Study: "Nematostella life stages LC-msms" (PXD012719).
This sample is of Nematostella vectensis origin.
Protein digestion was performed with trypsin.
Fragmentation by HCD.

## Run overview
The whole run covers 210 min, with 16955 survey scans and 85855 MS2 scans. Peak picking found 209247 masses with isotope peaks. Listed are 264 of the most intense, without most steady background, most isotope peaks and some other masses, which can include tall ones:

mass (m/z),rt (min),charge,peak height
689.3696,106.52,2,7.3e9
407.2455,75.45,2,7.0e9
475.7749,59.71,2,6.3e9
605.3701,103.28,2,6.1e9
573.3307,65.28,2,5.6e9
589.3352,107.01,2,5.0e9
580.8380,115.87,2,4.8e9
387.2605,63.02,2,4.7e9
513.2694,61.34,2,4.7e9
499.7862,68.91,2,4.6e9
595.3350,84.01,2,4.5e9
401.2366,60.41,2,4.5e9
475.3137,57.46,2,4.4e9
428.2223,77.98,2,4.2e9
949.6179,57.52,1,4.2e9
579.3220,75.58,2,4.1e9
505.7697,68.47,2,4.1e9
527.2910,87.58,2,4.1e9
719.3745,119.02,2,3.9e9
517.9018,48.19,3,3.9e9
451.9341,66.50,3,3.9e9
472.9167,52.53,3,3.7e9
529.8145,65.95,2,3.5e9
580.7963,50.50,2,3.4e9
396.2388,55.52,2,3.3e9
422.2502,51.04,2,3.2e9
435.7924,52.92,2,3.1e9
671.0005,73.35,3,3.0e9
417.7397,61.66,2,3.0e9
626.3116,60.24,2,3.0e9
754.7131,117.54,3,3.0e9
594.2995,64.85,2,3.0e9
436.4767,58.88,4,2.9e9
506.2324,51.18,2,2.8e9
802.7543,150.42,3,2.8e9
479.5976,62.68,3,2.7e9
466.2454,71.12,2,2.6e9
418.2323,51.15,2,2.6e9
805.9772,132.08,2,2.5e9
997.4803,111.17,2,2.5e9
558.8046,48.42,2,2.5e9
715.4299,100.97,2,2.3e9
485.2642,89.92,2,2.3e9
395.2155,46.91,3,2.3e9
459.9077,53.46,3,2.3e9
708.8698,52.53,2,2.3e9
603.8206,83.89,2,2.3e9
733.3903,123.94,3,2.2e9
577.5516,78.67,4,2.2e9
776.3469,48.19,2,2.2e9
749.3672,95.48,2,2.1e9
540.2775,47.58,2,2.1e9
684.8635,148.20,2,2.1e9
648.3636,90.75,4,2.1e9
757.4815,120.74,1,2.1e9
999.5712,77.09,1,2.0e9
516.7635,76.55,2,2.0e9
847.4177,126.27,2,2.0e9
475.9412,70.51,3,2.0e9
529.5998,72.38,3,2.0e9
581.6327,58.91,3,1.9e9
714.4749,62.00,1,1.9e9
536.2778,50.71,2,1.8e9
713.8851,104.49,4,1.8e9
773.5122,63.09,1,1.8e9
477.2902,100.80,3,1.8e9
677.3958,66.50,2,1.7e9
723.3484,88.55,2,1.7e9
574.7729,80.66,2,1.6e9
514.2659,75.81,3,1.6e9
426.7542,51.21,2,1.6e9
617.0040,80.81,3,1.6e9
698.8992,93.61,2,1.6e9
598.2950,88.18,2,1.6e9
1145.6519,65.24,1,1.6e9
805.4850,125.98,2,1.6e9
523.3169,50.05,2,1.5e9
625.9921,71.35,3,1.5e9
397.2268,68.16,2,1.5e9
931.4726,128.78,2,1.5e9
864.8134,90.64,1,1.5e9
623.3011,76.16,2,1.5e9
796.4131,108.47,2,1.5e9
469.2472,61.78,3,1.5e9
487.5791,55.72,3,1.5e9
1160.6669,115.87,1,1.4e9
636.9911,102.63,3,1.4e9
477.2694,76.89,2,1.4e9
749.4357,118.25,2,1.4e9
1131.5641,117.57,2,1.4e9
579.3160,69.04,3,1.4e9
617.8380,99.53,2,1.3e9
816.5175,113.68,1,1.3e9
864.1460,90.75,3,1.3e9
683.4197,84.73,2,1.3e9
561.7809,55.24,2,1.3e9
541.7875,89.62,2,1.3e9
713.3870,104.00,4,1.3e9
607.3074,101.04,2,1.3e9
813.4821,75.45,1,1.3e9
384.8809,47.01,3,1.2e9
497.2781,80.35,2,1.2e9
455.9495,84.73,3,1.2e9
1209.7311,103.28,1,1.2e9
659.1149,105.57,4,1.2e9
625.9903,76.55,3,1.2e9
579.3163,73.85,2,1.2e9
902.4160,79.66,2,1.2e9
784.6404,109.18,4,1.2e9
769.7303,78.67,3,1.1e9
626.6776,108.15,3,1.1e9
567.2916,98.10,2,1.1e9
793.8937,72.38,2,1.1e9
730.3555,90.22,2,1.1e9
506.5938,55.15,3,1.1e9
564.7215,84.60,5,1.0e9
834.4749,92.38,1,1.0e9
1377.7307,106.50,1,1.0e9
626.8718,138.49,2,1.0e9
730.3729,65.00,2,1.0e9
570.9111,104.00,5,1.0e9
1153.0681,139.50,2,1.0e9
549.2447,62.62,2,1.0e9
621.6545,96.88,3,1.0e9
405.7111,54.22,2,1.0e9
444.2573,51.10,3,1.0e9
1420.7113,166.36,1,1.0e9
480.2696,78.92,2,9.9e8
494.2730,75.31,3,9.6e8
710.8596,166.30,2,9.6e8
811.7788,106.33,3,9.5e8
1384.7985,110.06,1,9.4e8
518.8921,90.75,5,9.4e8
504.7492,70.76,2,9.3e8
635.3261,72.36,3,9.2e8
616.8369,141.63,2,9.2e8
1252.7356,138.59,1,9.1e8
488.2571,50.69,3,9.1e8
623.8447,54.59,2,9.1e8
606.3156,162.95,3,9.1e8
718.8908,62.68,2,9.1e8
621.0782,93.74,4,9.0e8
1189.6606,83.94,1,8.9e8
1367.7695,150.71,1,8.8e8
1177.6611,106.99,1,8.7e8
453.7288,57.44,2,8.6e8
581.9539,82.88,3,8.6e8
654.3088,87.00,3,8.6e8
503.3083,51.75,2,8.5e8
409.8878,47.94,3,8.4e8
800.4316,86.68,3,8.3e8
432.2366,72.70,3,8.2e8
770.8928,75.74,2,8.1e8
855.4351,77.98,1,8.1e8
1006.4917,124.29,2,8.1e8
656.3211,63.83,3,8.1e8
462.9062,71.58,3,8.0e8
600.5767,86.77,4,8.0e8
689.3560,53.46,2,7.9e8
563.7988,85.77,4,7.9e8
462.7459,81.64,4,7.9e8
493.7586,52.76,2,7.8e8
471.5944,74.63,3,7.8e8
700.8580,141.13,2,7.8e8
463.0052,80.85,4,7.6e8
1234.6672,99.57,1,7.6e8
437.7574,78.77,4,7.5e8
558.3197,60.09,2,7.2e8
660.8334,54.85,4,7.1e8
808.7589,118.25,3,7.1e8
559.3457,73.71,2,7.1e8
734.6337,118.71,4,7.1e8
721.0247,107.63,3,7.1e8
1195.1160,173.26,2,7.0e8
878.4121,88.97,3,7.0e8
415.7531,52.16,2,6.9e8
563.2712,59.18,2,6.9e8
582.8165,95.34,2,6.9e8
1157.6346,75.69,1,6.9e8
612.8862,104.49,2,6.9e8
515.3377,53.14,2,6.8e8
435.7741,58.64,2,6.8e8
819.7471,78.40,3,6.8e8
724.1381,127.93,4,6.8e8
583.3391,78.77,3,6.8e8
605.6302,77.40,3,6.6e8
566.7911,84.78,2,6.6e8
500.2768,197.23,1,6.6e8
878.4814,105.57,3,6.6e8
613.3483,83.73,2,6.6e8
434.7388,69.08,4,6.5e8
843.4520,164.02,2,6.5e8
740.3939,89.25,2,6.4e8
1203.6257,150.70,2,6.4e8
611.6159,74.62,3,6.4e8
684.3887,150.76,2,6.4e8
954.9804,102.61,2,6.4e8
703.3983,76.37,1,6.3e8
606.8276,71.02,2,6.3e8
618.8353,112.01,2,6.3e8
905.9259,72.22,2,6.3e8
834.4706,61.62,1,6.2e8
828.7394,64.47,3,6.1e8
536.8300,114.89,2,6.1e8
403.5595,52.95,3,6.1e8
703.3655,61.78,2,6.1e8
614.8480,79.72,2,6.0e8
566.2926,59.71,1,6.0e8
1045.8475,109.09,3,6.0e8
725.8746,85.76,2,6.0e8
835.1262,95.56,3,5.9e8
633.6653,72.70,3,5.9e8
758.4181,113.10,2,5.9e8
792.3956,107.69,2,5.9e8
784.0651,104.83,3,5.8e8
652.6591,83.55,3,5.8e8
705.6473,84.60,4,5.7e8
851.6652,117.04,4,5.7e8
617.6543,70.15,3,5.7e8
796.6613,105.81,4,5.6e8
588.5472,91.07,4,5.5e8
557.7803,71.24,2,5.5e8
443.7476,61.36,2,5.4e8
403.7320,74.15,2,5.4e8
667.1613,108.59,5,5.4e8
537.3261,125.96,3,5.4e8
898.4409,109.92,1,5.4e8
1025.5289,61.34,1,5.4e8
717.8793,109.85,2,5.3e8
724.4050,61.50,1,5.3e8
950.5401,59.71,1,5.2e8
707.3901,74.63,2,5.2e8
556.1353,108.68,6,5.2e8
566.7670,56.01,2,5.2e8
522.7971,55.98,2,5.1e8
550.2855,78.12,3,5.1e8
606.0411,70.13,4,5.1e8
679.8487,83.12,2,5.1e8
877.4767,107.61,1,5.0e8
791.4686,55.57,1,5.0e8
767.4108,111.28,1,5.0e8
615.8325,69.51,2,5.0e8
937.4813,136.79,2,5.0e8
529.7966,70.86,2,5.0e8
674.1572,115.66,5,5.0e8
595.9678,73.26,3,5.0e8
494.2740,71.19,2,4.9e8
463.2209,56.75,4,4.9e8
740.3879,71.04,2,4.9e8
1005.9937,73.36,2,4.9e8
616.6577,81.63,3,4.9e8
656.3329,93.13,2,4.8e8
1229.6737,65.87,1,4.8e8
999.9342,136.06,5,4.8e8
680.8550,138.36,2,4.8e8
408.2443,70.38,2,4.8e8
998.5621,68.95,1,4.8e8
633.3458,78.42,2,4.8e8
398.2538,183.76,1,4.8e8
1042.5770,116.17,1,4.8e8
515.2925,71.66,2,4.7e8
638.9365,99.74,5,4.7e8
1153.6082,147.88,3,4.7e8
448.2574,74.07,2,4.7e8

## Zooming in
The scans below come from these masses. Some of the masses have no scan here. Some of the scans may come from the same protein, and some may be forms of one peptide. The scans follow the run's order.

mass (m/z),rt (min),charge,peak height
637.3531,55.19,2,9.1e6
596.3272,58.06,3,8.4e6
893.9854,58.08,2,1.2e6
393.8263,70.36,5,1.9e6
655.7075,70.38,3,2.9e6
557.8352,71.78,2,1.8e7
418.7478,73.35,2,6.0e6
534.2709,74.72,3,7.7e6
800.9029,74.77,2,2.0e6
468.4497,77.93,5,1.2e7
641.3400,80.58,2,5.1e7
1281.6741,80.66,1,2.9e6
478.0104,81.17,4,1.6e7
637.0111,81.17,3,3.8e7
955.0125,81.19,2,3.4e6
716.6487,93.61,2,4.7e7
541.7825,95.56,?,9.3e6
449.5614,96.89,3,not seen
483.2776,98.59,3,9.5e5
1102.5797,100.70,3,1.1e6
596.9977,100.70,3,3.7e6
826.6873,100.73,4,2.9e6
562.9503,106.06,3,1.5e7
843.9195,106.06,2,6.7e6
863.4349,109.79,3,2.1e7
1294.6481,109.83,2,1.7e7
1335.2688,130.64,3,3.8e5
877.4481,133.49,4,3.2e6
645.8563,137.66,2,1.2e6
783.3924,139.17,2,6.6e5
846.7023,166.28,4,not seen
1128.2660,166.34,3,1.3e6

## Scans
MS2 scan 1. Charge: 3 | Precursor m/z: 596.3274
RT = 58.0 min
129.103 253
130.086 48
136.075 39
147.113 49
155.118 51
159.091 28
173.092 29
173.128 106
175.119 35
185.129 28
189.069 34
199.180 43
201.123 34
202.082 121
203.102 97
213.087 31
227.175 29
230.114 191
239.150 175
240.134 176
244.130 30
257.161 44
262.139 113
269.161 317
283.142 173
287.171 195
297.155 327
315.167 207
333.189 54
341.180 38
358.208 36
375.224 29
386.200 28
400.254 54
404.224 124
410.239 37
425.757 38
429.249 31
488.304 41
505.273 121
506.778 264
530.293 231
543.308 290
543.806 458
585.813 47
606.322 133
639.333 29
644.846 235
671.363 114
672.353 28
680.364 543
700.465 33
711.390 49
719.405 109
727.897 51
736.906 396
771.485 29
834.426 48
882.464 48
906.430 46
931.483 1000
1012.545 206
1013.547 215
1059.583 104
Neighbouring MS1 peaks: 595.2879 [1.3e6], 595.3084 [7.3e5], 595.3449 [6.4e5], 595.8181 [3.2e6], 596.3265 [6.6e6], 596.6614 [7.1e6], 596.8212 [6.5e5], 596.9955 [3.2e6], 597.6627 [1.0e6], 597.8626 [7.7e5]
Hits:
1) GGSIIATQKPDITTAASR (confident)
Source protein: P-type domain-containing protein (NEMVEDRAFT_v1g165897, A7S392)
Explained peaks: 175.119 = y(1) | 333.189 = y(3) | 404.224 = y(4) | 505.273 = y(5) | 606.322 = y(6) | 719.405 = y(7) | 834.426 = y(8) | 931.483 = y(9) | 1059.583 = y(10) | 530.293 = y(10)++ | 644.846 = y(12)++ | 680.364 = y(13)++ | 736.906 = y(14)++ | 202.082 = b(3) | 315.167 = b(4) | 727.897 = b(15)++ | 585.813 = y(11)-NH3++ | 671.363 = y(13)-H2O++ | 297.155 = b(4)-H2O | 410.239 = b(5)-H2O | 287.171 = a(4) | 173.092 = int. AT | 173.128 = int. SI-CO | 185.129 = int. IA | 199.180 = int. II-CO | 201.123 = int. SI | 203.102 = int. TT | 213.087 = int. PD | 227.175 = int. II | 230.114 = int. TQ | 244.130 = int. TAA | 257.161 = int. QK | 341.180 = int. KPD | 358.208 = int. TQK

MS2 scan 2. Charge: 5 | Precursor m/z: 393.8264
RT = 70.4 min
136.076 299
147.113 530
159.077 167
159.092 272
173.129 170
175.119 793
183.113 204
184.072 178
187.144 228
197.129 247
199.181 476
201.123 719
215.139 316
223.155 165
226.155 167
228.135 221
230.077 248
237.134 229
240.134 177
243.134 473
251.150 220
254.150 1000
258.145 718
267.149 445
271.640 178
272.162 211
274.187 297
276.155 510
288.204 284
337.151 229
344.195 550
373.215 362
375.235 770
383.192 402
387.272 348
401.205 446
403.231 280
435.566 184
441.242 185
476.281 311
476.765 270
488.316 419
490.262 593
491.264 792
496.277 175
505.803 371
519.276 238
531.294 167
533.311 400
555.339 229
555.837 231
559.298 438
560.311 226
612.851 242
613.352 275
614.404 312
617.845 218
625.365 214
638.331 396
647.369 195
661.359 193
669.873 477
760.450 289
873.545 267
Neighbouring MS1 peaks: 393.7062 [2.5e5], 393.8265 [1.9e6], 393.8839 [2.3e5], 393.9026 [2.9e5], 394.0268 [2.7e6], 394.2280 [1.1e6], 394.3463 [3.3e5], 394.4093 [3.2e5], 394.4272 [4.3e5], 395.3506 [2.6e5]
Hits:
1) GTIEIINDVHLIKKDEK (confident)
Source protein: 60S acidic ribosomal protein P0 (NEMVEDRAFT_v1g237425, A7SQ36)
Explained peaks: 147.113 = y(1) | 276.155 = y(2) | 519.276 = y(4) | 647.369 = y(5) | 760.450 = y(6) | 873.545 = y(7) | 505.803 = y(8)++ | 555.339 = y(9)++ | 612.851 = y(10)++ | 669.873 = y(11)++ | 159.077 = b(2) | 272.162 = b(3) | 401.205 = b(4) | 258.145 = y(2)-H2O | 661.359 = y(11)-NH3++ | 254.150 = b(3)-H2O | 383.192 = b(4)-H2O | 496.277 = b(5)-H2O | 555.837 = y(9)++ M+1 | 613.352 = y(10)++ M+1

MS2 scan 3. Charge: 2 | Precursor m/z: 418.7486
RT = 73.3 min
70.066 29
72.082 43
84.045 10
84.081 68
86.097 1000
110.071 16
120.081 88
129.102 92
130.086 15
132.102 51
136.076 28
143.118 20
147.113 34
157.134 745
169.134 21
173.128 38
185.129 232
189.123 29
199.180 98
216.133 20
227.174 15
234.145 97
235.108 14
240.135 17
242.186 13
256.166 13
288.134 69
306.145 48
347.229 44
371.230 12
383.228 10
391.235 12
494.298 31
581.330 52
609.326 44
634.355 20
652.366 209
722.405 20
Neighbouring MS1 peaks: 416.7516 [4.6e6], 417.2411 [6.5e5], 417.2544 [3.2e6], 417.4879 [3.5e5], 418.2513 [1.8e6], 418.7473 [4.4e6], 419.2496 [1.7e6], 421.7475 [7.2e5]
Hits:
1) ALASFLSK (confident)
Source protein: Aminotransferase class I/classII large domain-containing protein (NEMVEDRAFT_v1g171781, A7SL40)
Explained peaks: 147.113 = y(1) | 234.145 = y(2) | 347.229 = y(3) | 494.298 = y(4) | 581.330 = y(5) | 652.366 = y(6) | 383.228 = y(7)++ | 185.129 = b(2) | 256.166 = b(3) | 129.102 = y(1)-H2O | 130.086 = y(1)-NH3 | 216.133 = y(2)-H2O | 634.355 = y(6)-H2O | 157.134 = a(2) | 235.108 = int. SF | 288.134 = int. ASF-H2O | 306.145 = int. ASF | 84.081 = K-NH3 immonium | 86.097 = L/I immonium | 120.081 = F immonium

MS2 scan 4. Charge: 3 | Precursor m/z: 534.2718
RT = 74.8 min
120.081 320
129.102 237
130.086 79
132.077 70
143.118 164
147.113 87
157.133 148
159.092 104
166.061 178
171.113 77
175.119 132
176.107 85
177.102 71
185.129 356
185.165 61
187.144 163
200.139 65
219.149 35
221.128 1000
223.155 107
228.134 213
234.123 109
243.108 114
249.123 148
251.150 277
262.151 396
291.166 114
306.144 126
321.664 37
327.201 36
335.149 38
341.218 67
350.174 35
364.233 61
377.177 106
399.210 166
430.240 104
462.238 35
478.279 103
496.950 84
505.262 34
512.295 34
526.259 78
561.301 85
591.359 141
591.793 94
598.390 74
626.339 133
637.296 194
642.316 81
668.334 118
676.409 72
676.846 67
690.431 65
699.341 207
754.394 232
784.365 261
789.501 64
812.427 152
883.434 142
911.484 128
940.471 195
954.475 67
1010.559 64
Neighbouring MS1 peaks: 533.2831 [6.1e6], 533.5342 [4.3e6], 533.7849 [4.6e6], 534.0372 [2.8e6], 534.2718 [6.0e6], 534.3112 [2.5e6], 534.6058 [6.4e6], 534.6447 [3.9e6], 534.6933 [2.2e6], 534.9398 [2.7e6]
Hits:
1) TFGINQWQNLHSR (confident)
Source protein: Eukaryotic translation initiation factor 3 subunit M (v1g192238, A7SPX9)
Explained peaks: 175.119 = y(1) | 262.151 = y(2) | 399.210 = y(3) | 512.295 = y(4) | 626.339 = y(5) | 754.394 = y(6) | 940.471 = y(7) | 591.793 = y(9)++ | 676.846 = y(11)++ | 249.123 = b(2) | 306.144 = b(3) | 526.259 = y(8)-NH3++ | 668.334 = y(11)-NH3++ | 221.128 = a(2) | 120.081 = F immonium | 159.092 = W immonium

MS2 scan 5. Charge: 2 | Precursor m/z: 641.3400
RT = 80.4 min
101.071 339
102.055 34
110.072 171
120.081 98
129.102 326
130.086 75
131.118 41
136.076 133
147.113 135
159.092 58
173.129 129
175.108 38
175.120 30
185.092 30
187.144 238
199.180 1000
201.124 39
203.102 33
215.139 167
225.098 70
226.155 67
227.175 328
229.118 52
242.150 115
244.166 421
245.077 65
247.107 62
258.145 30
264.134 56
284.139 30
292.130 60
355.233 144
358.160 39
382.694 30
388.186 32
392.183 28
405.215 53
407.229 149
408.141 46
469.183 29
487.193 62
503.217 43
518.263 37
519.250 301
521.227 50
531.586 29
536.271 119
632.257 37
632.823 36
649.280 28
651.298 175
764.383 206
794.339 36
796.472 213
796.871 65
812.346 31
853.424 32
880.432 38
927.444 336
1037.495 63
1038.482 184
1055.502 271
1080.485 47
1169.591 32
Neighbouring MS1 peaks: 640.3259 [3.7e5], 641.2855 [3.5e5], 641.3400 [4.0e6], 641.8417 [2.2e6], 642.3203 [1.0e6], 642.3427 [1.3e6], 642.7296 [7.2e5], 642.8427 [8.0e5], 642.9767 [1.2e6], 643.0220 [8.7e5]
Hits:
1) IIQYLDEYPK (confident)
Source protein: 60S acidic ribosomal protein P0 (NEMVEDRAFT_v1g237425, A7SQ36)
Explained peaks: 147.113 = y(1) | 244.166 = y(2) | 407.229 = y(3) | 536.271 = y(4) | 651.298 = y(5) | 764.383 = y(6) | 382.694 = y(6)++ | 927.444 = y(7) | 1055.502 = y(8) | 227.175 = b(2) | 355.233 = b(3) | 129.102 = y(1)-H2O | 130.086 = y(1)-NH3 | 226.155 = y(2)-H2O | 518.263 = y(4)-H2O | 1037.495 = y(8)-H2O | 1038.482 = y(8)-NH3 | 199.180 = a(2) | 632.823 = parent-NH3++ | 201.124 = int. LD-CO | 229.118 = int. LD | 242.150 = int. IQ | 245.077 = int. DE | 264.134 = int. QY-CO | 292.130 = int. QY | 358.160 = int. LDE | 392.183 = int. YLD | 405.215 = int. IQY | 408.141 = int. DEY | 521.227 = int. YLDE | 101.071 = Q immonium | 102.055 = E immonium | 136.076 = Y immonium

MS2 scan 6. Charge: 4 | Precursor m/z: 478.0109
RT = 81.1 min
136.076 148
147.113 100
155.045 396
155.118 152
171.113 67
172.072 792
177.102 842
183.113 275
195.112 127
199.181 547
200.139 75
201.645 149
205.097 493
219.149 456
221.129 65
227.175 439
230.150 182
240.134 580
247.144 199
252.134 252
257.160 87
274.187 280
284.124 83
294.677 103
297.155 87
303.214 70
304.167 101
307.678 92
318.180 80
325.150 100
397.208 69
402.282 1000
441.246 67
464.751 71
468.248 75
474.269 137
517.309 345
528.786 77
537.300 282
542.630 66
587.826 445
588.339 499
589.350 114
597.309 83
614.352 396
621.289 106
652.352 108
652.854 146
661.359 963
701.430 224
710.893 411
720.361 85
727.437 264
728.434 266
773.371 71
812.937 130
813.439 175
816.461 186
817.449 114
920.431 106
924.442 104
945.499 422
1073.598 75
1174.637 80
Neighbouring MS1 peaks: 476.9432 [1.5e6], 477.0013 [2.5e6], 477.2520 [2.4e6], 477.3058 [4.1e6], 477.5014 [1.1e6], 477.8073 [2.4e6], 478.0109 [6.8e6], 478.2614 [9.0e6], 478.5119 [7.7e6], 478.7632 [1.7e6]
Hits:
1) GNIGFVFTKEDLADVRK (confident)
Source protein: 60S acidic ribosomal protein P0 (NEMVEDRAFT_v1g237425, A7SQ36)
Explained peaks: 147.113 = y(1) | 303.214 = y(2) | 402.282 = y(3) | 201.645 = y(3)++ | 517.309 = y(4) | 294.677 = y(5)++ | 701.430 = y(6) | 816.461 = y(7) | 945.499 = y(8) | 1073.598 = y(9) | 537.300 = y(9)++ | 1174.637 = y(10) | 587.826 = y(10)++ | 661.359 = y(11)++ | 441.246 = y(11)+++ | 710.893 = y(12)++ | 474.269 = y(12)+++ | 812.937 = y(14)++ | 172.072 = b(2) | 528.786 = y(9)-NH3++ | 652.352 = y(11)-H2O++ | 155.045 = b(2)-NH3 | 325.150 = b(4)-NH3 | 257.160 = a(3) | 171.113 = int. IG | 177.102 = int. GF-CO | 205.097 = int. GF | 219.149 = int. FV-CO | 230.150 = int. TK | 247.144 = int. FV | 304.167 = int. GFV | 318.180 = int. IGF | 652.854 = y(11)-H2O++ M+1 | 813.439 = y(14)++ M+1

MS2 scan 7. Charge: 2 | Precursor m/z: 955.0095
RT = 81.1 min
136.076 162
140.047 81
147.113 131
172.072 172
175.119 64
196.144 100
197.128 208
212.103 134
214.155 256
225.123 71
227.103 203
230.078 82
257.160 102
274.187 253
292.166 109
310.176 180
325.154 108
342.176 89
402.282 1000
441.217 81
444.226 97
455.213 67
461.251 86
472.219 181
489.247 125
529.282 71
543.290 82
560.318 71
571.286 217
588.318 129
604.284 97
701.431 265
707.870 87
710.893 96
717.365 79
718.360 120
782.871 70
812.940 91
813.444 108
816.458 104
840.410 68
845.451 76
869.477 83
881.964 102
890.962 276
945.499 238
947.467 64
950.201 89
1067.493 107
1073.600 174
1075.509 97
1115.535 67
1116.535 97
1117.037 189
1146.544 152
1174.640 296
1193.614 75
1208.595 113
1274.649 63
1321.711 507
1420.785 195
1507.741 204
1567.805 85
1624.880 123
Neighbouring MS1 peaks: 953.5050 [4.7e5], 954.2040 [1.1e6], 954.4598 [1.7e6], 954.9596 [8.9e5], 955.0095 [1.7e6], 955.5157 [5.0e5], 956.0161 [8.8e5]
The same neutral mass as scan 6, in a different charge state and at about the same time. Shared peaks include that scan's y(3), y(6), y(7), y(8), y(9), y(10), y(12)++ and y(14)++.
Hits:
1) GNIGFVFTKEDLADVRK (confident)
Source protein: 60S acidic ribosomal protein P0 (NEMVEDRAFT_v1g237425, A7SQ36)
Explained peaks: 147.113 = y(1) | 402.282 = y(3) | 701.431 = y(6) | 816.458 = y(7) | 945.499 = y(8) | 1073.600 = y(9) | 1174.640 = y(10) | 1321.711 = y(11) | 1420.785 = y(12) | 710.893 = y(12)++ | 1624.880 = y(14) | 812.940 = y(14)++ | 869.477 = y(15)++ | 172.072 = b(2) | 342.176 = b(4) | 489.247 = b(5) | 588.318 = b(6) | 1208.595 = b(11) | 1507.741 = b(14) | 881.964 = b(16)++ | 325.154 = b(4)-NH3 | 472.219 = b(5)-NH3 | 571.286 = b(6)-NH3 | 717.365 = b(7)-H2O | 718.360 = b(7)-NH3 | 257.160 = a(3) | 461.251 = a(5) | 560.318 = a(6) | 813.444 = y(14)++ M+1

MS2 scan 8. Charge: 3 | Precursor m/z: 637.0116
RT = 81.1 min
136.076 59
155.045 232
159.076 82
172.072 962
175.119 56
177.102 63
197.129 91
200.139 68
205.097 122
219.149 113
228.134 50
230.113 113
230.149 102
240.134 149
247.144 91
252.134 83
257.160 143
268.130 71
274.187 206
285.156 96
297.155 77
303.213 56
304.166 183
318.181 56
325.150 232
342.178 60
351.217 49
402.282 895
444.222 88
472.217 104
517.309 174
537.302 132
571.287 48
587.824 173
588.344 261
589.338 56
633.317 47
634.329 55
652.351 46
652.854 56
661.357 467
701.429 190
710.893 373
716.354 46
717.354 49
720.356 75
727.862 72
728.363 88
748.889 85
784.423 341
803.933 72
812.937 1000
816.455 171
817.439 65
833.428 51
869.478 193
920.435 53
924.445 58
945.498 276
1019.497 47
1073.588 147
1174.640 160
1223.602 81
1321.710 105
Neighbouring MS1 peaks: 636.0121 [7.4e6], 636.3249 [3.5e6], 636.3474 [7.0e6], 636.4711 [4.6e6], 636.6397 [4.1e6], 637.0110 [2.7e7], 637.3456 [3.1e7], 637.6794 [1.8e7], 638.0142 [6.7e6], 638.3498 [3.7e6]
The same neutral mass as scan 6, at another charge and at about the same time. The peaks in common include scan 6's y(8), y(9), y(9)++, y(10), y(10)++, y(11)++, y(12)++ and y(14)++.
Hits:
1) GNIGFVFTKEDLADVRK (confident)
Source protein: 60S acidic ribosomal protein P0 (NEMVEDRAFT_v1g237425, A7SQ36)
Explained peaks: 303.213 = y(2) | 402.282 = y(3) | 517.309 = y(4) | 588.344 = y(5) | 701.429 = y(6) | 351.217 = y(6)++ | 816.455 = y(7) | 945.498 = y(8) | 1073.588 = y(9) | 537.302 = y(9)++ | 1174.640 = y(10) | 587.824 = y(10)++ | 1321.710 = y(11) | 661.357 = y(11)++ | 710.893 = y(12)++ | 784.423 = y(13)++ | 812.937 = y(14)++ | 869.478 = y(15)++ | 172.072 = b(2) | 285.156 = b(3) | 342.178 = b(4) | 652.351 = y(11)-H2O++ | 803.933 = y(14)-H2O++ | 155.045 = b(2)-NH3 | 268.130 = b(3)-NH3 | 325.150 = b(4)-NH3 | 472.217 = b(5)-NH3 | 571.287 = b(6)-NH3 | 257.160 = a(3) | 177.102 = int. GF-CO | 200.139 = int. NI-CO | 205.097 = int. GF | 219.149 = int. FV-CO | 228.134 = int. NI | 230.149 = int. TK | 247.144 = int. FV | 304.166 = int. GFV | 318.181 = int. IGF | 652.854 = y(11)-H2O++ M+1

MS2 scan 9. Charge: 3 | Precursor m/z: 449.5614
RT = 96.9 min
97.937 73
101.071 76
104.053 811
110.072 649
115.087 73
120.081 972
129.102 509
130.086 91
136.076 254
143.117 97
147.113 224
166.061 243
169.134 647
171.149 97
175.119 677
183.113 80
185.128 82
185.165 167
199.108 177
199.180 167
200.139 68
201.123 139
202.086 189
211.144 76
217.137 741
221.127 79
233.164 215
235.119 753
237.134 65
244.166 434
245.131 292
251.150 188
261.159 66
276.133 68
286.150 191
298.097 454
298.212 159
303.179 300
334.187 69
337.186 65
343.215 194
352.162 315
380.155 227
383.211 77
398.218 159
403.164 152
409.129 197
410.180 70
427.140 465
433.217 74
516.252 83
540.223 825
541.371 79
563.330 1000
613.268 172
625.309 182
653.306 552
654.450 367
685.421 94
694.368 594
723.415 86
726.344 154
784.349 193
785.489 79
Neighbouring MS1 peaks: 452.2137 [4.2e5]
Hits:
1) HC[+57.0215]ELLMLFQR (confident)
Source protein: tRNA (uracil(54)-C(5))-methyltransferase (NEMVEDRAFT_v1g199029, A7RLV9)
Explained peaks: 175.119 = y(1) | 303.179 = y(2) | 563.330 = y(4) | 694.368 = y(5) | 298.097 = b(2) | 427.140 = b(3) | 540.223 = b(4) | 653.306 = b(5) | 784.349 = b(6) | 286.150 = y(2)-NH3 | 433.217 = y(3)-NH3 | 409.129 = b(3)-H2O | 625.309 = a(5) | 217.137 = int. LM-CO | 233.164 = int. LF-CO | 245.131 = int. LM | 261.159 = int. LF | 276.133 = int. FQ | 403.164 = int. C[+57.0215]EL | 516.252 = int. C[+57.0215]ELL | 101.071 = Q immonium | 104.053 = M immonium | 110.072 = H immonium | 120.081 = F immonium

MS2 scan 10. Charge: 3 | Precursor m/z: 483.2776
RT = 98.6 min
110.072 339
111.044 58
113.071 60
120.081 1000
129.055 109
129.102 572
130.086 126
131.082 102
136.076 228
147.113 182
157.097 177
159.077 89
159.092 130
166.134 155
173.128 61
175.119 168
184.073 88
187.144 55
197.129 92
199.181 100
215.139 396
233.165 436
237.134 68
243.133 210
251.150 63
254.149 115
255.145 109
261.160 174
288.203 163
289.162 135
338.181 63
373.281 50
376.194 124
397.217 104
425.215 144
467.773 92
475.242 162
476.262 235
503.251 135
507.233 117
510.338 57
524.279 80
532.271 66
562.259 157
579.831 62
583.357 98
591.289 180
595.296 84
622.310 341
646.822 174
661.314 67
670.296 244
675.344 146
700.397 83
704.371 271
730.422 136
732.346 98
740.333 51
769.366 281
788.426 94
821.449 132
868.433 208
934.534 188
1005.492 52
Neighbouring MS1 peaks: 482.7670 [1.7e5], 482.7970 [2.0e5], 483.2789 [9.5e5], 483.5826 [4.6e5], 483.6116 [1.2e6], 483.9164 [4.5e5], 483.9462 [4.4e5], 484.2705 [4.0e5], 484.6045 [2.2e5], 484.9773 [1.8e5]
Hits:
1) GTIEIIN[-17.0265]DVHLIK (likely)
Source protein: 60S acidic ribosomal protein P0 (NEMVEDRAFT_v1g237425, A7SQ36), if the peptide is right
Explained peaks: 147.113 = y(1) | 373.281 = y(3) | 187.144 = y(3)++ | 510.338 = y(4) | 821.449 = y(7) | 934.534 = y(8) | 467.773 = y(8)++ | 159.077 = b(2) | 129.102 = y(1)-H2O | 130.086 = y(1)-NH3 | 579.831 = y(10)-H2O++ | 254.149 = b(3)-H2O | 131.082 = a(2) | 110.072 = H immonium

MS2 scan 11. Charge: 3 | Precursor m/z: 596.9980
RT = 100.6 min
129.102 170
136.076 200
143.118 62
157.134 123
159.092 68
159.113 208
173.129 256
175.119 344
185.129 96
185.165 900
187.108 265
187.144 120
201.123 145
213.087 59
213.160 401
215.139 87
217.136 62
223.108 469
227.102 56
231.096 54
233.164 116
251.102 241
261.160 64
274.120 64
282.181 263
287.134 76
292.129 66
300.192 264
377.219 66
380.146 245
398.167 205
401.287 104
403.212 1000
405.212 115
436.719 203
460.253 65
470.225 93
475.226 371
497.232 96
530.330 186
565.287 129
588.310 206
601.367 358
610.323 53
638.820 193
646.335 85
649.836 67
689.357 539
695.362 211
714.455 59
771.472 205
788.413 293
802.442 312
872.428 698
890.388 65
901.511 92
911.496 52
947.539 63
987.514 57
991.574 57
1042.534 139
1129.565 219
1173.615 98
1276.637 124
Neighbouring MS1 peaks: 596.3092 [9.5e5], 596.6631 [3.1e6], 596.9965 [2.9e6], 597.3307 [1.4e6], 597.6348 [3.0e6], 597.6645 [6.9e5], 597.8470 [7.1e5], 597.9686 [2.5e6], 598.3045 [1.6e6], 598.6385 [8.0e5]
Hits:
1) VLSVLFSGLPEKDPMR picked at isotope +1 (confident)
Source protein: Eukaryotic translation initiation factor 3 subunit M (v1g192238, A7SPX9)
Explained peaks: 175.119 = y(1) | 403.212 = y(3) | 646.335 = y(5) | 872.428 = y(7) | 436.719 = y(7)++ | 1042.534 = y(9) | 1129.565 = y(10) | 565.287 = y(10)++ | 1276.637 = y(11) | 638.820 = y(11)++ | 695.362 = y(12)++ | 788.413 = y(14)++ | 213.160 = b(2) | 300.192 = b(3) | 282.181 = b(3)-H2O | 185.165 = a(2) | 159.113 = int. SV-CO | 173.129 = int. LS-CO | 187.108 = int. SV | 201.123 = int. LS | 213.087 = int. DP | 227.102 = int. PE | 233.164 = int. LF-CO | 261.160 = int. LF | 274.120 = int. FSG-H2O | 292.129 = int. FSG | 405.212 = int. LFSG | 470.225 = int. PEKD

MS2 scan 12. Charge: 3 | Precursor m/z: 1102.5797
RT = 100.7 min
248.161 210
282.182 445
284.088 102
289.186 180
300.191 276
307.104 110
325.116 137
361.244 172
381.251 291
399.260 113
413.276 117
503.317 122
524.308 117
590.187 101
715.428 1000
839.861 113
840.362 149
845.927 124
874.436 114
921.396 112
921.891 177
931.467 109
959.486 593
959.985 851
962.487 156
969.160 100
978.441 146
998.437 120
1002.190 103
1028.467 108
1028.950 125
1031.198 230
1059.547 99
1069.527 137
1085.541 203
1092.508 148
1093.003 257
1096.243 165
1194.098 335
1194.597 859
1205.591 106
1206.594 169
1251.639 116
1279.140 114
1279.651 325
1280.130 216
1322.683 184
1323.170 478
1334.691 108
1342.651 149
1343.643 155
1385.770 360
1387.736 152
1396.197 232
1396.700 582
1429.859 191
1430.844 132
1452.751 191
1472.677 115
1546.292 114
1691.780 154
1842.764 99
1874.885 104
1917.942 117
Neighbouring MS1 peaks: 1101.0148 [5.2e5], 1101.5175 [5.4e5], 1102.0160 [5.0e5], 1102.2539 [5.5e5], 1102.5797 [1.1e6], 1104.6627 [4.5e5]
Hits:
1) VLSVLFSGLPEKDPMRHEVYC[+57.0215]TQLTIAAK picked at isotope +3 (probable)
Source protein: Eukaryotic translation initiation factor 3 subunit M (v1g192238, A7SPX9)
Explained peaks: 289.186 = y(3) | 503.317 = y(5) | 1396.700 = y(12) | 1917.942 = y(16) | 959.486 = y(16)++ | 1194.098 = y(20)++ | 1279.140 = y(22)++ | 1322.683 = y(23)++ | 1396.197 = y(24)++ | 1452.751 = y(25)++ | 300.191 = b(3) | 399.260 = b(4) | 1385.770 = b(13) | 1280.130 = b(22)++ | 282.182 = b(3)-H2O | 381.251 = b(4)-H2O | 1059.547 = b(19)-NH3++ | 413.276 = int. LSVL | 959.985 = y(16)++ M+1 | 1194.597 = y(20)++ M+1 | 1279.651 = y(22)++ M+1

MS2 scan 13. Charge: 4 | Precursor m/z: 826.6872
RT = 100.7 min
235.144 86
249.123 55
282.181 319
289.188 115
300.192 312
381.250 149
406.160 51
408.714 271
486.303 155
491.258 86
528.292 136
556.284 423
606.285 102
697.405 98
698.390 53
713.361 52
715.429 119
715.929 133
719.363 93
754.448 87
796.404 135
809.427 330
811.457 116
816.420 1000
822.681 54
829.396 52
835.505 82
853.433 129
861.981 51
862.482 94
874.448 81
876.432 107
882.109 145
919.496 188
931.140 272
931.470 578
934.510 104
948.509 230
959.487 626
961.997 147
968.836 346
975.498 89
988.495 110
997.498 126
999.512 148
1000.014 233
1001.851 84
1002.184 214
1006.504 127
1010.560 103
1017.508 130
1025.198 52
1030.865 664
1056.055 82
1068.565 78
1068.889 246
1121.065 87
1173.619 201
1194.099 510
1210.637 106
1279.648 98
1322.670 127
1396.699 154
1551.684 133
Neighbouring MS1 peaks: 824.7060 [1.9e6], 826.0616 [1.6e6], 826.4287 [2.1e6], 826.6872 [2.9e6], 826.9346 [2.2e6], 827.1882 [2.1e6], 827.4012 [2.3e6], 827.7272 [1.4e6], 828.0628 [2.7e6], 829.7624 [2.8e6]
Hits:
1) VLSVLFSGLPEKDPMRHEVYC[+57.0215]TQLTIAAK picked at isotope +1 (probable)
Source protein: Eukaryotic translation initiation factor 3 subunit M (v1g192238, A7SPX9)
Explained peaks: 289.188 = y(3) | 1396.699 = y(12) | 959.487 = y(16)++ | 1194.099 = y(20)++ | 796.404 = y(20)+++ | 1322.670 = y(23)++ | 882.109 = y(23)+++ | 931.140 = y(24)+++ | 968.836 = y(25)+++ | 1001.851 = y(26)+++ | 1030.865 = y(27)+++ | 1068.565 = y(28)+++ | 300.192 = b(3) | 282.181 = b(3)-H2O | 381.250 = b(4)-H2O | 931.470 = y(24)+++ M+1 | 1002.184 = y(26)+++ M+1

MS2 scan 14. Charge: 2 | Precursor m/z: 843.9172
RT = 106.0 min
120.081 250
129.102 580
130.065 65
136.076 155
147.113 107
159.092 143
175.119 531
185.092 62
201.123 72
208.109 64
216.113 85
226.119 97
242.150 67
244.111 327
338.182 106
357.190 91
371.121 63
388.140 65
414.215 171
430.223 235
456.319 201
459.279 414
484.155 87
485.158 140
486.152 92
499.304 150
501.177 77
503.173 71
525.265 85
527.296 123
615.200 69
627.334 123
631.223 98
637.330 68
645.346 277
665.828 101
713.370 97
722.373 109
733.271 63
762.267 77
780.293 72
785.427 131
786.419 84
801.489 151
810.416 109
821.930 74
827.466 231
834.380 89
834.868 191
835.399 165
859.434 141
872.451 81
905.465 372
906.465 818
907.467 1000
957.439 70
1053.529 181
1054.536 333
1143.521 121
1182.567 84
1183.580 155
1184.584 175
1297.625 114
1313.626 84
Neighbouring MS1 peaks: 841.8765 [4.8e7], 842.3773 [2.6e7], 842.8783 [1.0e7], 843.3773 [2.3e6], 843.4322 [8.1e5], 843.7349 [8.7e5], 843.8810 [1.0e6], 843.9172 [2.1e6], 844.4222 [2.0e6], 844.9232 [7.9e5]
Hits:
1) GWLGLWDVDADQRR (confident)
Source protein: Eukaryotic translation initiation factor 3 subunit M (v1g192238, A7SPX9)
Explained peaks: 175.119 = y(1) | 459.279 = y(3) | 645.346 = y(5) | 859.434 = y(7) | 430.223 = y(7)++ | 637.330 = y(10)++ | 665.828 = y(11)++ | 722.373 = y(12)++ | 244.111 = b(2) | 357.190 = b(3) | 414.215 = b(4) | 527.296 = b(5) | 713.370 = b(6) | 627.334 = y(5)-H2O | 957.439 = y(8)-NH3 | 1143.521 = y(9)-NH3 | 1313.626 = y(11)-NH3 | 216.113 = a(2) | 499.304 = a(5) | 835.399 = parent-NH3++ | 159.092 = W immonium

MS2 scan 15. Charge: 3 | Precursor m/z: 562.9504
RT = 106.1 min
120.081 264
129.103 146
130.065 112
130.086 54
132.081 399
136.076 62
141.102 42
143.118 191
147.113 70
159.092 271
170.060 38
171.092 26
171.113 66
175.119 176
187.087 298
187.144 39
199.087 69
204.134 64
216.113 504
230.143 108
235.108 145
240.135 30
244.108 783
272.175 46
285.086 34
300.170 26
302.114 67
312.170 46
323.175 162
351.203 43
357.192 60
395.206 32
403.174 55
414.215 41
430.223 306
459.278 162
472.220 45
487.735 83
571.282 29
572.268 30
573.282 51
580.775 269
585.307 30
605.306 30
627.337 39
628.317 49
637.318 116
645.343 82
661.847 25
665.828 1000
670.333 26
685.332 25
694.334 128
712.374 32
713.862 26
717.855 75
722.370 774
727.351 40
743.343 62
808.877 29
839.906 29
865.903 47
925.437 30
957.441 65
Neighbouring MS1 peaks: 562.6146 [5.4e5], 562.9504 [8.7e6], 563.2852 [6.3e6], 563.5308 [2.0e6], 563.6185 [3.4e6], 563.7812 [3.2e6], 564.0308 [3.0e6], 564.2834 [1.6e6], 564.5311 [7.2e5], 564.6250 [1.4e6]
Same neutral mass as scan 14, in a different charge state and at about the same time. The peaks in common include that scan's b(4), y(1), y(3), y(5), y(7)++, y(10)++, y(11)++ and y(12)++.
Hits:
1) GWLGLWDVDADQRR (confident)
Source protein: Eukaryotic translation initiation factor 3 subunit M (v1g192238, A7SPX9)
Explained peaks: 175.119 = y(1) | 459.278 = y(3) | 230.143 = y(3)++ | 645.343 = y(5) | 323.175 = y(5)++ | 430.223 = y(7)++ | 487.735 = y(8)++ | 580.775 = y(9)++ | 637.318 = y(10)++ | 665.828 = y(11)++ | 722.370 = y(12)++ | 244.108 = b(2) | 357.192 = b(3) | 414.215 = b(4) | 627.337 = y(5)-H2O | 628.317 = y(5)-NH3 | 743.343 = y(6)-NH3 | 957.441 = y(8)-NH3 | 572.268 = y(9)-NH3++ | 713.862 = y(12)-NH3++ | 216.113 = a(2) | 143.118 = int. LG-CO | 171.113 = int. LG | 272.175 = int. WL-CO | 300.170 = int. WL | 302.114 = int. WD | 472.220 = int. GLWD | 159.092 = W immonium

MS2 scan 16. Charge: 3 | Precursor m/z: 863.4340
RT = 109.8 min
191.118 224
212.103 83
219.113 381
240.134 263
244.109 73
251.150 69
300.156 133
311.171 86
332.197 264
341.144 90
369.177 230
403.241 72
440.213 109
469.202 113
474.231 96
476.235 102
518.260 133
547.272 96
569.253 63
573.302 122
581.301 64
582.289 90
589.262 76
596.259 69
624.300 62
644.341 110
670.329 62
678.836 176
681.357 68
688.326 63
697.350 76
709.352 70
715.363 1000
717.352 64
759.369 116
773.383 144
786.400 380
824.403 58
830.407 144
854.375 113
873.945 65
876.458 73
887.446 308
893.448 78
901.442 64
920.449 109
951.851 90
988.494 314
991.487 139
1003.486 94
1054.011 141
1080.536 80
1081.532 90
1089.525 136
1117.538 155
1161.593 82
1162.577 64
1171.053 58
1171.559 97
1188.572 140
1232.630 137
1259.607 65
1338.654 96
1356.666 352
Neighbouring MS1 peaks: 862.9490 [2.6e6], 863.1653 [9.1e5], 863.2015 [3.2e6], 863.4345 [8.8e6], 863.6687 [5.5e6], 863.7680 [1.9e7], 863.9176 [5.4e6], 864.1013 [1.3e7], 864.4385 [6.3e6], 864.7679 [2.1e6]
Hits:
1) AFLADPSAFAVAAPAAETTAPAAAEEK (confident)
Source protein: 60S acidic ribosomal protein P0 (NEMVEDRAFT_v1g237425, A7SQ36)
Explained peaks: 476.235 = y(4) | 547.272 = y(5) | 715.363 = y(7) | 786.400 = y(8) | 887.446 = y(9) | 988.494 = y(10) | 1117.538 = y(11) | 1188.572 = y(12) | 1259.607 = y(13) | 1356.666 = y(14) | 678.836 = y(14)++ | 219.113 = b(2) | 332.197 = b(3) | 518.260 = b(5) | 773.383 = b(8) | 920.449 = b(9) | 991.487 = b(10) | 1161.593 = b(12) | 1232.630 = b(13) | 697.350 = y(7)-H2O | 1338.654 = y(14)-H2O | 670.329 = y(14)-NH3++ | 191.118 = a(2) | 240.134 = int. AAP | 300.156 = int. LAD | 311.171 = int. AAPA | 369.177 = int. PAAE | 440.213 = int. PAAAE | 474.231 = int. PSAFA | 569.253 = int. PAAAEE | 573.302 = int. PSAFAV

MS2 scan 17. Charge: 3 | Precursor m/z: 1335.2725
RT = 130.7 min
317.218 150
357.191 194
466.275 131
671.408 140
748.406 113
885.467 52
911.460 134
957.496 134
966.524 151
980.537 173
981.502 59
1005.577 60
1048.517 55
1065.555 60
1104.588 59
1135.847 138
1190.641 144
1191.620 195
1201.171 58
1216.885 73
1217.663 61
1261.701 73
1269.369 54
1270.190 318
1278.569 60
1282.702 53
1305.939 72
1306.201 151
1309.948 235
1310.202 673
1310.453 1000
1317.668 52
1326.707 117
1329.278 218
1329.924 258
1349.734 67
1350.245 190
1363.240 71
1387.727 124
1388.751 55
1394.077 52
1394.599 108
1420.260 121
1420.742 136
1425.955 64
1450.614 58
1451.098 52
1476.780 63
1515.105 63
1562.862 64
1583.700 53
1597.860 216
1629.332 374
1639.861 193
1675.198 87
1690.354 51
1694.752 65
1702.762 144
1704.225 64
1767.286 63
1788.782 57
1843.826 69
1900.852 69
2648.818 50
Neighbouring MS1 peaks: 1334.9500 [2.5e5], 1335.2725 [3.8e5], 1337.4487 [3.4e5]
Hits:
1) LGWIEGPTHLLTMLSESGYSC[+57.0215]SGGC[+57.0215]FNHYTGC[+57.0215]IIGK picked at isotope +1 (possible)
2) LGWIEGPTHLLTMLSESGYSC[+57.0215]SGGC[+57.0215]FN[+0.9840]HYTGC[+57.0215]IIGK (unlikely)
The 1 Da shift has two readings: isotope or deamidation.
Source protein: Aminotransferase class I/classII large domain-containing protein (NEMVEDRAFT_v1g171781, A7SL40), if the peptide is right
Explained peaks, assuming the first: 317.218 = y(3) | 748.406 = y(7) | 911.460 = y(8) | 1048.517 = y(9) | 1583.700 = y(14) | 1702.762 = y(31)++ | 1767.286 = y(32)++ | 357.191 = b(3) | 1104.588 = b(10) | 1217.663 = b(11) | 1562.862 = b(14) | 1843.826 = b(33)++ | 1329.278 = parent-NH3+++

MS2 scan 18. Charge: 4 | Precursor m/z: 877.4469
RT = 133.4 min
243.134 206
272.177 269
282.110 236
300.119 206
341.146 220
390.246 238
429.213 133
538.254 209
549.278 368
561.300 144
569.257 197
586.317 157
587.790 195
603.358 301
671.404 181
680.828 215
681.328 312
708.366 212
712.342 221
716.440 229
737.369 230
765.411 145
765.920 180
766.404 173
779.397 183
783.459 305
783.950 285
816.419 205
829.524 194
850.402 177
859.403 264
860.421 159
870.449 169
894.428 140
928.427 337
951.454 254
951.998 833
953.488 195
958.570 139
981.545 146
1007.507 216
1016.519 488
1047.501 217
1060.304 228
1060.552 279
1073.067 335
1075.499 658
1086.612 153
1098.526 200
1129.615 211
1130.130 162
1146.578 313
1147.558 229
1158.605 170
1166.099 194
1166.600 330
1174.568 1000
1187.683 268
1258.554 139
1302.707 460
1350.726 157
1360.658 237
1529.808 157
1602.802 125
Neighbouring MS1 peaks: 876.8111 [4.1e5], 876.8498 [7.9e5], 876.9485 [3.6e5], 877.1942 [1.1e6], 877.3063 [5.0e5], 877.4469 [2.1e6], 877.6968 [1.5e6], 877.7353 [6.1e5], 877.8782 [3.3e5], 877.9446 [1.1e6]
Hits:
1) YFRPSGGYFVWLEFPENIDTQELLNVSKR picked at isotope +2 (confident)
Source protein: Aminotransferase class I/classII large domain-containing protein (NEMVEDRAFT_v1g171781, A7SL40)
Explained peaks: 390.246 = y(3) | 603.358 = y(5) | 716.440 = y(6) | 829.524 = y(7) | 958.570 = y(8) | 1086.612 = y(9) | 1187.683 = y(10) | 1302.707 = y(11) | 1529.808 = y(13) | 765.411 = y(13)++ | 951.998 = y(16)++ | 1016.519 = y(17)++ | 1073.067 = y(18)++ | 1166.099 = y(19)++ | 928.427 = b(8) | 1075.499 = b(9) | 538.254 = b(9)++ | 1174.568 = b(10) | 587.790 = b(10)++ | 1360.658 = b(11) | 680.828 = b(11)++ | 737.369 = b(12)++ | 1007.507 = y(17)-H2O++ | 1047.501 = a(9) | 1146.578 = a(10) | 243.134 = int. LE | 341.146 = int. PEN | 429.213 = int. WLE | 569.257 = int. PENID | 681.328 = b(11)++ M+1 | 1166.600 = y(19)++ M+1

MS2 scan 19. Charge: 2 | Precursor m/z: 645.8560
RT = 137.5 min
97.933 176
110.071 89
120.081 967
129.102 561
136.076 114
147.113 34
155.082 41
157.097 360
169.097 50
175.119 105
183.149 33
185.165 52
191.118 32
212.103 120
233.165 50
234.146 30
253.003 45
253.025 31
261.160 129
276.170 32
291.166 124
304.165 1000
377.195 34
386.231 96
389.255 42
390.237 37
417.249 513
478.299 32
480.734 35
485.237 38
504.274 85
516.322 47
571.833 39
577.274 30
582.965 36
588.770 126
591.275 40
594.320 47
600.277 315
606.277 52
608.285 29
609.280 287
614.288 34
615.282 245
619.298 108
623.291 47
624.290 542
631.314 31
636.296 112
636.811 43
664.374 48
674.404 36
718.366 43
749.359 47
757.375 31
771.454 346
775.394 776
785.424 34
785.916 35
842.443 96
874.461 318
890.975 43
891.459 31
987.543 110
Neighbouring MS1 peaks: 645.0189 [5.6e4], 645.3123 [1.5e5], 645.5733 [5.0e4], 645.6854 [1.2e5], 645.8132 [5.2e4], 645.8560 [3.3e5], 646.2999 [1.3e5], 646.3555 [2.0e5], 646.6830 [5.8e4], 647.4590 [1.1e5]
Hits:
1) [+43.0058]-LFLVGVDNVGSK (probable)
Source protein: 60S acidic ribosomal protein P0 (NEMVEDRAFT_v1g237425, A7SQ36)
Explained peaks: 147.113 = y(1) | 234.146 = y(2) | 291.166 = y(3) | 390.237 = y(4) | 504.274 = y(5) | 619.298 = y(6) | 718.366 = y(7) | 775.394 = y(8) | 874.461 = y(9) | 987.543 = y(10) | 157.097 = b(1) | 304.165 = b(2) | 417.249 = b(3) | 516.322 = b(4) | 757.375 = y(8)-H2O | 129.102 = a(1) | 276.170 = a(2) | 389.255 = a(3) | 233.165 = int. FL-CO | 261.160 = int. FL | 120.081 = F immonium

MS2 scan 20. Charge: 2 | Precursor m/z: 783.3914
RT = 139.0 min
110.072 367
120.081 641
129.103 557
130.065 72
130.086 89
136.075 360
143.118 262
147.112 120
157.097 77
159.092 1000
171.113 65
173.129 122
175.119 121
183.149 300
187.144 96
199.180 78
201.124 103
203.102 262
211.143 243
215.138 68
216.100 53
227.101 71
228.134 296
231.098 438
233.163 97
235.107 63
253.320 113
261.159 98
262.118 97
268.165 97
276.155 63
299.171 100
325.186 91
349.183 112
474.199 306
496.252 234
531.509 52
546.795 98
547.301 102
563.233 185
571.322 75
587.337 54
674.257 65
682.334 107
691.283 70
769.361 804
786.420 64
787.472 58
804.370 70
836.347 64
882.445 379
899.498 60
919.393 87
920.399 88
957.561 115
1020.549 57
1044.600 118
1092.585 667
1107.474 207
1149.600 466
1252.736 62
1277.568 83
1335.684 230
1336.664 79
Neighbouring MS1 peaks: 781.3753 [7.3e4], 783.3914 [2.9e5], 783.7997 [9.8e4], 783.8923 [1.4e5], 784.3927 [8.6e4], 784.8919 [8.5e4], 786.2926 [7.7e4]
Hits:
1) TEWGPLISWFSSR (confident)
Source protein: ATP synthase mitochondrial F1 complex assembly factor 2 (NEMVEDRAFT_v1g114659, A7SDZ9)
Explained peaks: 175.119 = y(1) | 349.183 = y(3) | 496.252 = y(4) | 682.334 = y(5) | 769.361 = y(6) | 882.445 = y(7) | 1092.585 = y(9) | 546.795 = y(9)++ | 1149.600 = y(10) | 1335.684 = y(11) | 231.098 = b(2) | 474.199 = b(4) | 203.102 = a(2) | 173.129 = int. IS-CO | 183.149 = int. PL-CO | 201.124 = int. IS | 211.143 = int. PL | 235.107 = int. FS | 268.165 = int. GPL | 120.081 = F immonium | 159.092 = W immonium | 547.301 = y(9)++ M+1

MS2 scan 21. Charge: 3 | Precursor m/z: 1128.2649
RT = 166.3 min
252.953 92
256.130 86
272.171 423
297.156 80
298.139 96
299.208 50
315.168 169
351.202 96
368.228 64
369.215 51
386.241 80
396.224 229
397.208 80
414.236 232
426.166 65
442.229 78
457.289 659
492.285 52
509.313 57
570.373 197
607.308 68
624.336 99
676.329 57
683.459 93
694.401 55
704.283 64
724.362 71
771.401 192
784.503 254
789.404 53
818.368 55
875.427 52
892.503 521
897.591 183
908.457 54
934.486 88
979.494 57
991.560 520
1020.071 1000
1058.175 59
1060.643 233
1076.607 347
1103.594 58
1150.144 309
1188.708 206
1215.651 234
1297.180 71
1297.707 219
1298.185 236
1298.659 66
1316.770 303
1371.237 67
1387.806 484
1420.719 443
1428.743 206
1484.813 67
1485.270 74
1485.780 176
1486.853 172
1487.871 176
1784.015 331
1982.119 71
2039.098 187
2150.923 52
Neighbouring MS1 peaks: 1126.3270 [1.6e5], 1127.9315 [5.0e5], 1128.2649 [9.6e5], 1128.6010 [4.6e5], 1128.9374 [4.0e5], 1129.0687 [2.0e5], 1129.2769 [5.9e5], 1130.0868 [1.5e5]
Hits:
1) SLGGVLDFYMFLGPTPEAVAQQYITLIGKPR picked at isotope +1 (confident)
Source protein: P-type domain-containing protein (NEMVEDRAFT_v1g165897, A7S392)
Explained peaks: 272.171 = y(2) | 457.289 = y(4) | 570.373 = y(5) | 683.459 = y(6) | 784.503 = y(7) | 897.591 = y(8) | 1060.643 = y(9) | 1188.708 = y(10) | 1316.770 = y(11) | 1387.806 = y(12) | 694.401 = y(12)++ | 1486.853 = y(13) | 1784.015 = y(16) | 892.503 = y(16)++ | 1982.119 = y(18) | 991.560 = y(18)++ | 2039.098 = y(19) | 1020.071 = y(19)++ | 1076.607 = y(20)++ | 1150.144 = y(21)++ | 1215.651 = y(22)++ | 1297.180 = y(23)++ | 1484.813 = y(26)++ | 315.168 = b(4) | 414.236 = b(5) | 789.404 = b(8) | 297.156 = b(4)-H2O | 396.224 = b(5)-H2O | 509.313 = b(6)-H2O | 624.336 = b(7)-H2O | 771.401 = b(8)-H2O | 934.486 = b(9)-H2O | 386.241 = a(5) | 256.130 = int. GPT | 298.139 = int. PEA | 299.208 = int. IGK | 369.215 = int. LGPT | 397.208 = int. PEAV | 426.166 = int. DFY

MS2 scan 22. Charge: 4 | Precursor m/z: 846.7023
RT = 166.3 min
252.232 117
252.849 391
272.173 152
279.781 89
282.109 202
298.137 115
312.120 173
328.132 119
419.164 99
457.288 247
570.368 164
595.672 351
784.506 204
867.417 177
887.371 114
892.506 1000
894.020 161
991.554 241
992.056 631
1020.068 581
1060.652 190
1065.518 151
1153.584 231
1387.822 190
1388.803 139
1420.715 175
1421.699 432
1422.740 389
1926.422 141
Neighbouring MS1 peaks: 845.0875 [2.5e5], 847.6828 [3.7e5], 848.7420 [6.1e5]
Hits:
1) SLGGVLDFYMFLGPTPEAVAQQYITLIGKPR picked at isotope +2 (probable)
Source protein: P-type domain-containing protein (NEMVEDRAFT_v1g165897, A7S392)
Explained peaks: 272.173 = y(2) | 457.288 = y(4) | 570.368 = y(5) | 784.506 = y(7) | 1060.652 = y(9) | 1387.822 = y(12) | 892.506 = y(16)++ | 991.554 = y(18)++ | 1020.068 = y(19)++ | 1065.518 = b(10)-H2O | 298.137 = int. PEA | 992.056 = y(18)++ M+1

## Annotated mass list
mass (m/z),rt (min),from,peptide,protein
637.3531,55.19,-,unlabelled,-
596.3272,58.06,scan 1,GGSIIATQKPDITTAASR,P-type domain-containing protein (A7S392)
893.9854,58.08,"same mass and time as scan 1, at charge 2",GGSIIATQKPDITTAASR,P-type domain-containing protein (A7S392)
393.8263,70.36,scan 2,GTIEIINDVHLIKKDEK,60S acidic ribosomal protein P0 (A7SQ36)
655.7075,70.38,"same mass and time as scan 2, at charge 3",GTIEIINDVHLIKKDEK,60S acidic ribosomal protein P0 (A7SQ36)
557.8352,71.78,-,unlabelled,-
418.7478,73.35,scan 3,ALASFLSK,Aminotransferase class I/classII large domain-containing protein (A7SL40)
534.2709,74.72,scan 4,TFGINQWQNLHSR,v1g192238
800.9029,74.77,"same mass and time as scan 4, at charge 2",TFGINQWQNLHSR,v1g192238
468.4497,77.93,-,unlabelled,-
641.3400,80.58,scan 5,IIQYLDEYPK,60S acidic ribosomal protein P0 (A7SQ36)
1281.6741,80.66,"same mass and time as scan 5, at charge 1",IIQYLDEYPK,60S acidic ribosomal protein P0 (A7SQ36)
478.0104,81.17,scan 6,GNIGFVFTKEDLADVRK,60S acidic ribosomal protein P0 (A7SQ36)
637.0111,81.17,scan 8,GNIGFVFTKEDLADVRK,60S acidic ribosomal protein P0 (A7SQ36)
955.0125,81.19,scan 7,GNIGFVFTKEDLADVRK,60S acidic ribosomal protein P0 (A7SQ36)
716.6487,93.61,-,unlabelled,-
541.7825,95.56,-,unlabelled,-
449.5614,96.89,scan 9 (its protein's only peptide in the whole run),HC[+57.0215]ELLMLFQR,tRNA (uracil(54)-C(5))-methyltransferase (A7RLV9) (rests on one peptide)
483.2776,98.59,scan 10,GTIEIIN[-17.0265]DVHLIK (uncertain),"60S acidic ribosomal protein P0 (A7SQ36), if the peptide is right"
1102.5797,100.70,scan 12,VLSVLFSGLPEKDPMRHEVYC[+57.0215]TQLTIAAK picked at isotope +3,v1g192238
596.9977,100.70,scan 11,VLSVLFSGLPEKDPMR picked at isotope +1,v1g192238
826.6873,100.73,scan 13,VLSVLFSGLPEKDPMRHEVYC[+57.0215]TQLTIAAK picked at isotope +1,v1g192238
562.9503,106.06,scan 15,GWLGLWDVDADQRR,v1g192238
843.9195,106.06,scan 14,GWLGLWDVDADQRR,v1g192238
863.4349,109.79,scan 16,AFLADPSAFAVAAPAAETTAPAAAEEK,60S acidic ribosomal protein P0 (A7SQ36)
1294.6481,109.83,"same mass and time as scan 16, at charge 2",AFLADPSAFAVAAPAAETTAPAAAEEK,60S acidic ribosomal protein P0 (A7SQ36)
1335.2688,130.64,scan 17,LGWIEGPTHLLTMLSESGYSC[+57.0215]SGGC[+57.0215]FNHYTGC[+57.0215]IIGK picked at isotope +1 (only a guess),"Aminotransferase class I/classII large domain-containing protein (A7SL40), if the peptide is right"
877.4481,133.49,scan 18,YFRPSGGYFVWLEFPENIDTQELLNVSKR picked at isotope +2,Aminotransferase class I/classII large domain-containing protein (A7SL40)
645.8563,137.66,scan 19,[+43.0058]-LFLVGVDNVGSK,60S acidic ribosomal protein P0 (A7SQ36)
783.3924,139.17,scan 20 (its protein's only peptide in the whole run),TEWGPLISWFSSR,ATP synthase mitochondrial F1 complex assembly factor 2 (A7SDZ9) (rests on one peptide)
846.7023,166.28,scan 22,SLGGVLDFYMFLGPTPEAVAQQYITLIGKPR picked at isotope +2,P-type domain-containing protein (A7S392)
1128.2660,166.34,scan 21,SLGGVLDFYMFLGPTPEAVAQQYITLIGKPR picked at isotope +1,P-type domain-containing protein (A7S392)

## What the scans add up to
- Scans 1, 21 and 22: 2 peptides of P-type domain-containing protein (NEMVEDRAFT_v1g165897, A7S392). These scans cover residues 258-288 and 744-761 of its 796 residues.
- Scans 2, 5, 6, 7, 8, 16 and 19: 5 peptides of 60S acidic ribosomal protein P0 (NEMVEDRAFT_v1g237425, A7SQ36). These scans cover residues 17-38, 84-100, 150-166 and 267-293 of its 313 residues. Scan 10 may belong here too.
- Scans 3 and 18: 2 peptides of Aminotransferase class I/classII large domain-containing protein (NEMVEDRAFT_v1g171781, A7SL40). These scans cover residues 66-73 and 328-356 of its 407 residues. Scan 17 may belong here too.
- Scans 4, 11, 12, 13, 14 and 15: 4 peptides of Eukaryotic translation initiation factor 3 subunit M (v1g192238, A7SPX9). These scans cover residues 107-135, 151-164 and 343-355 of its 379 residues.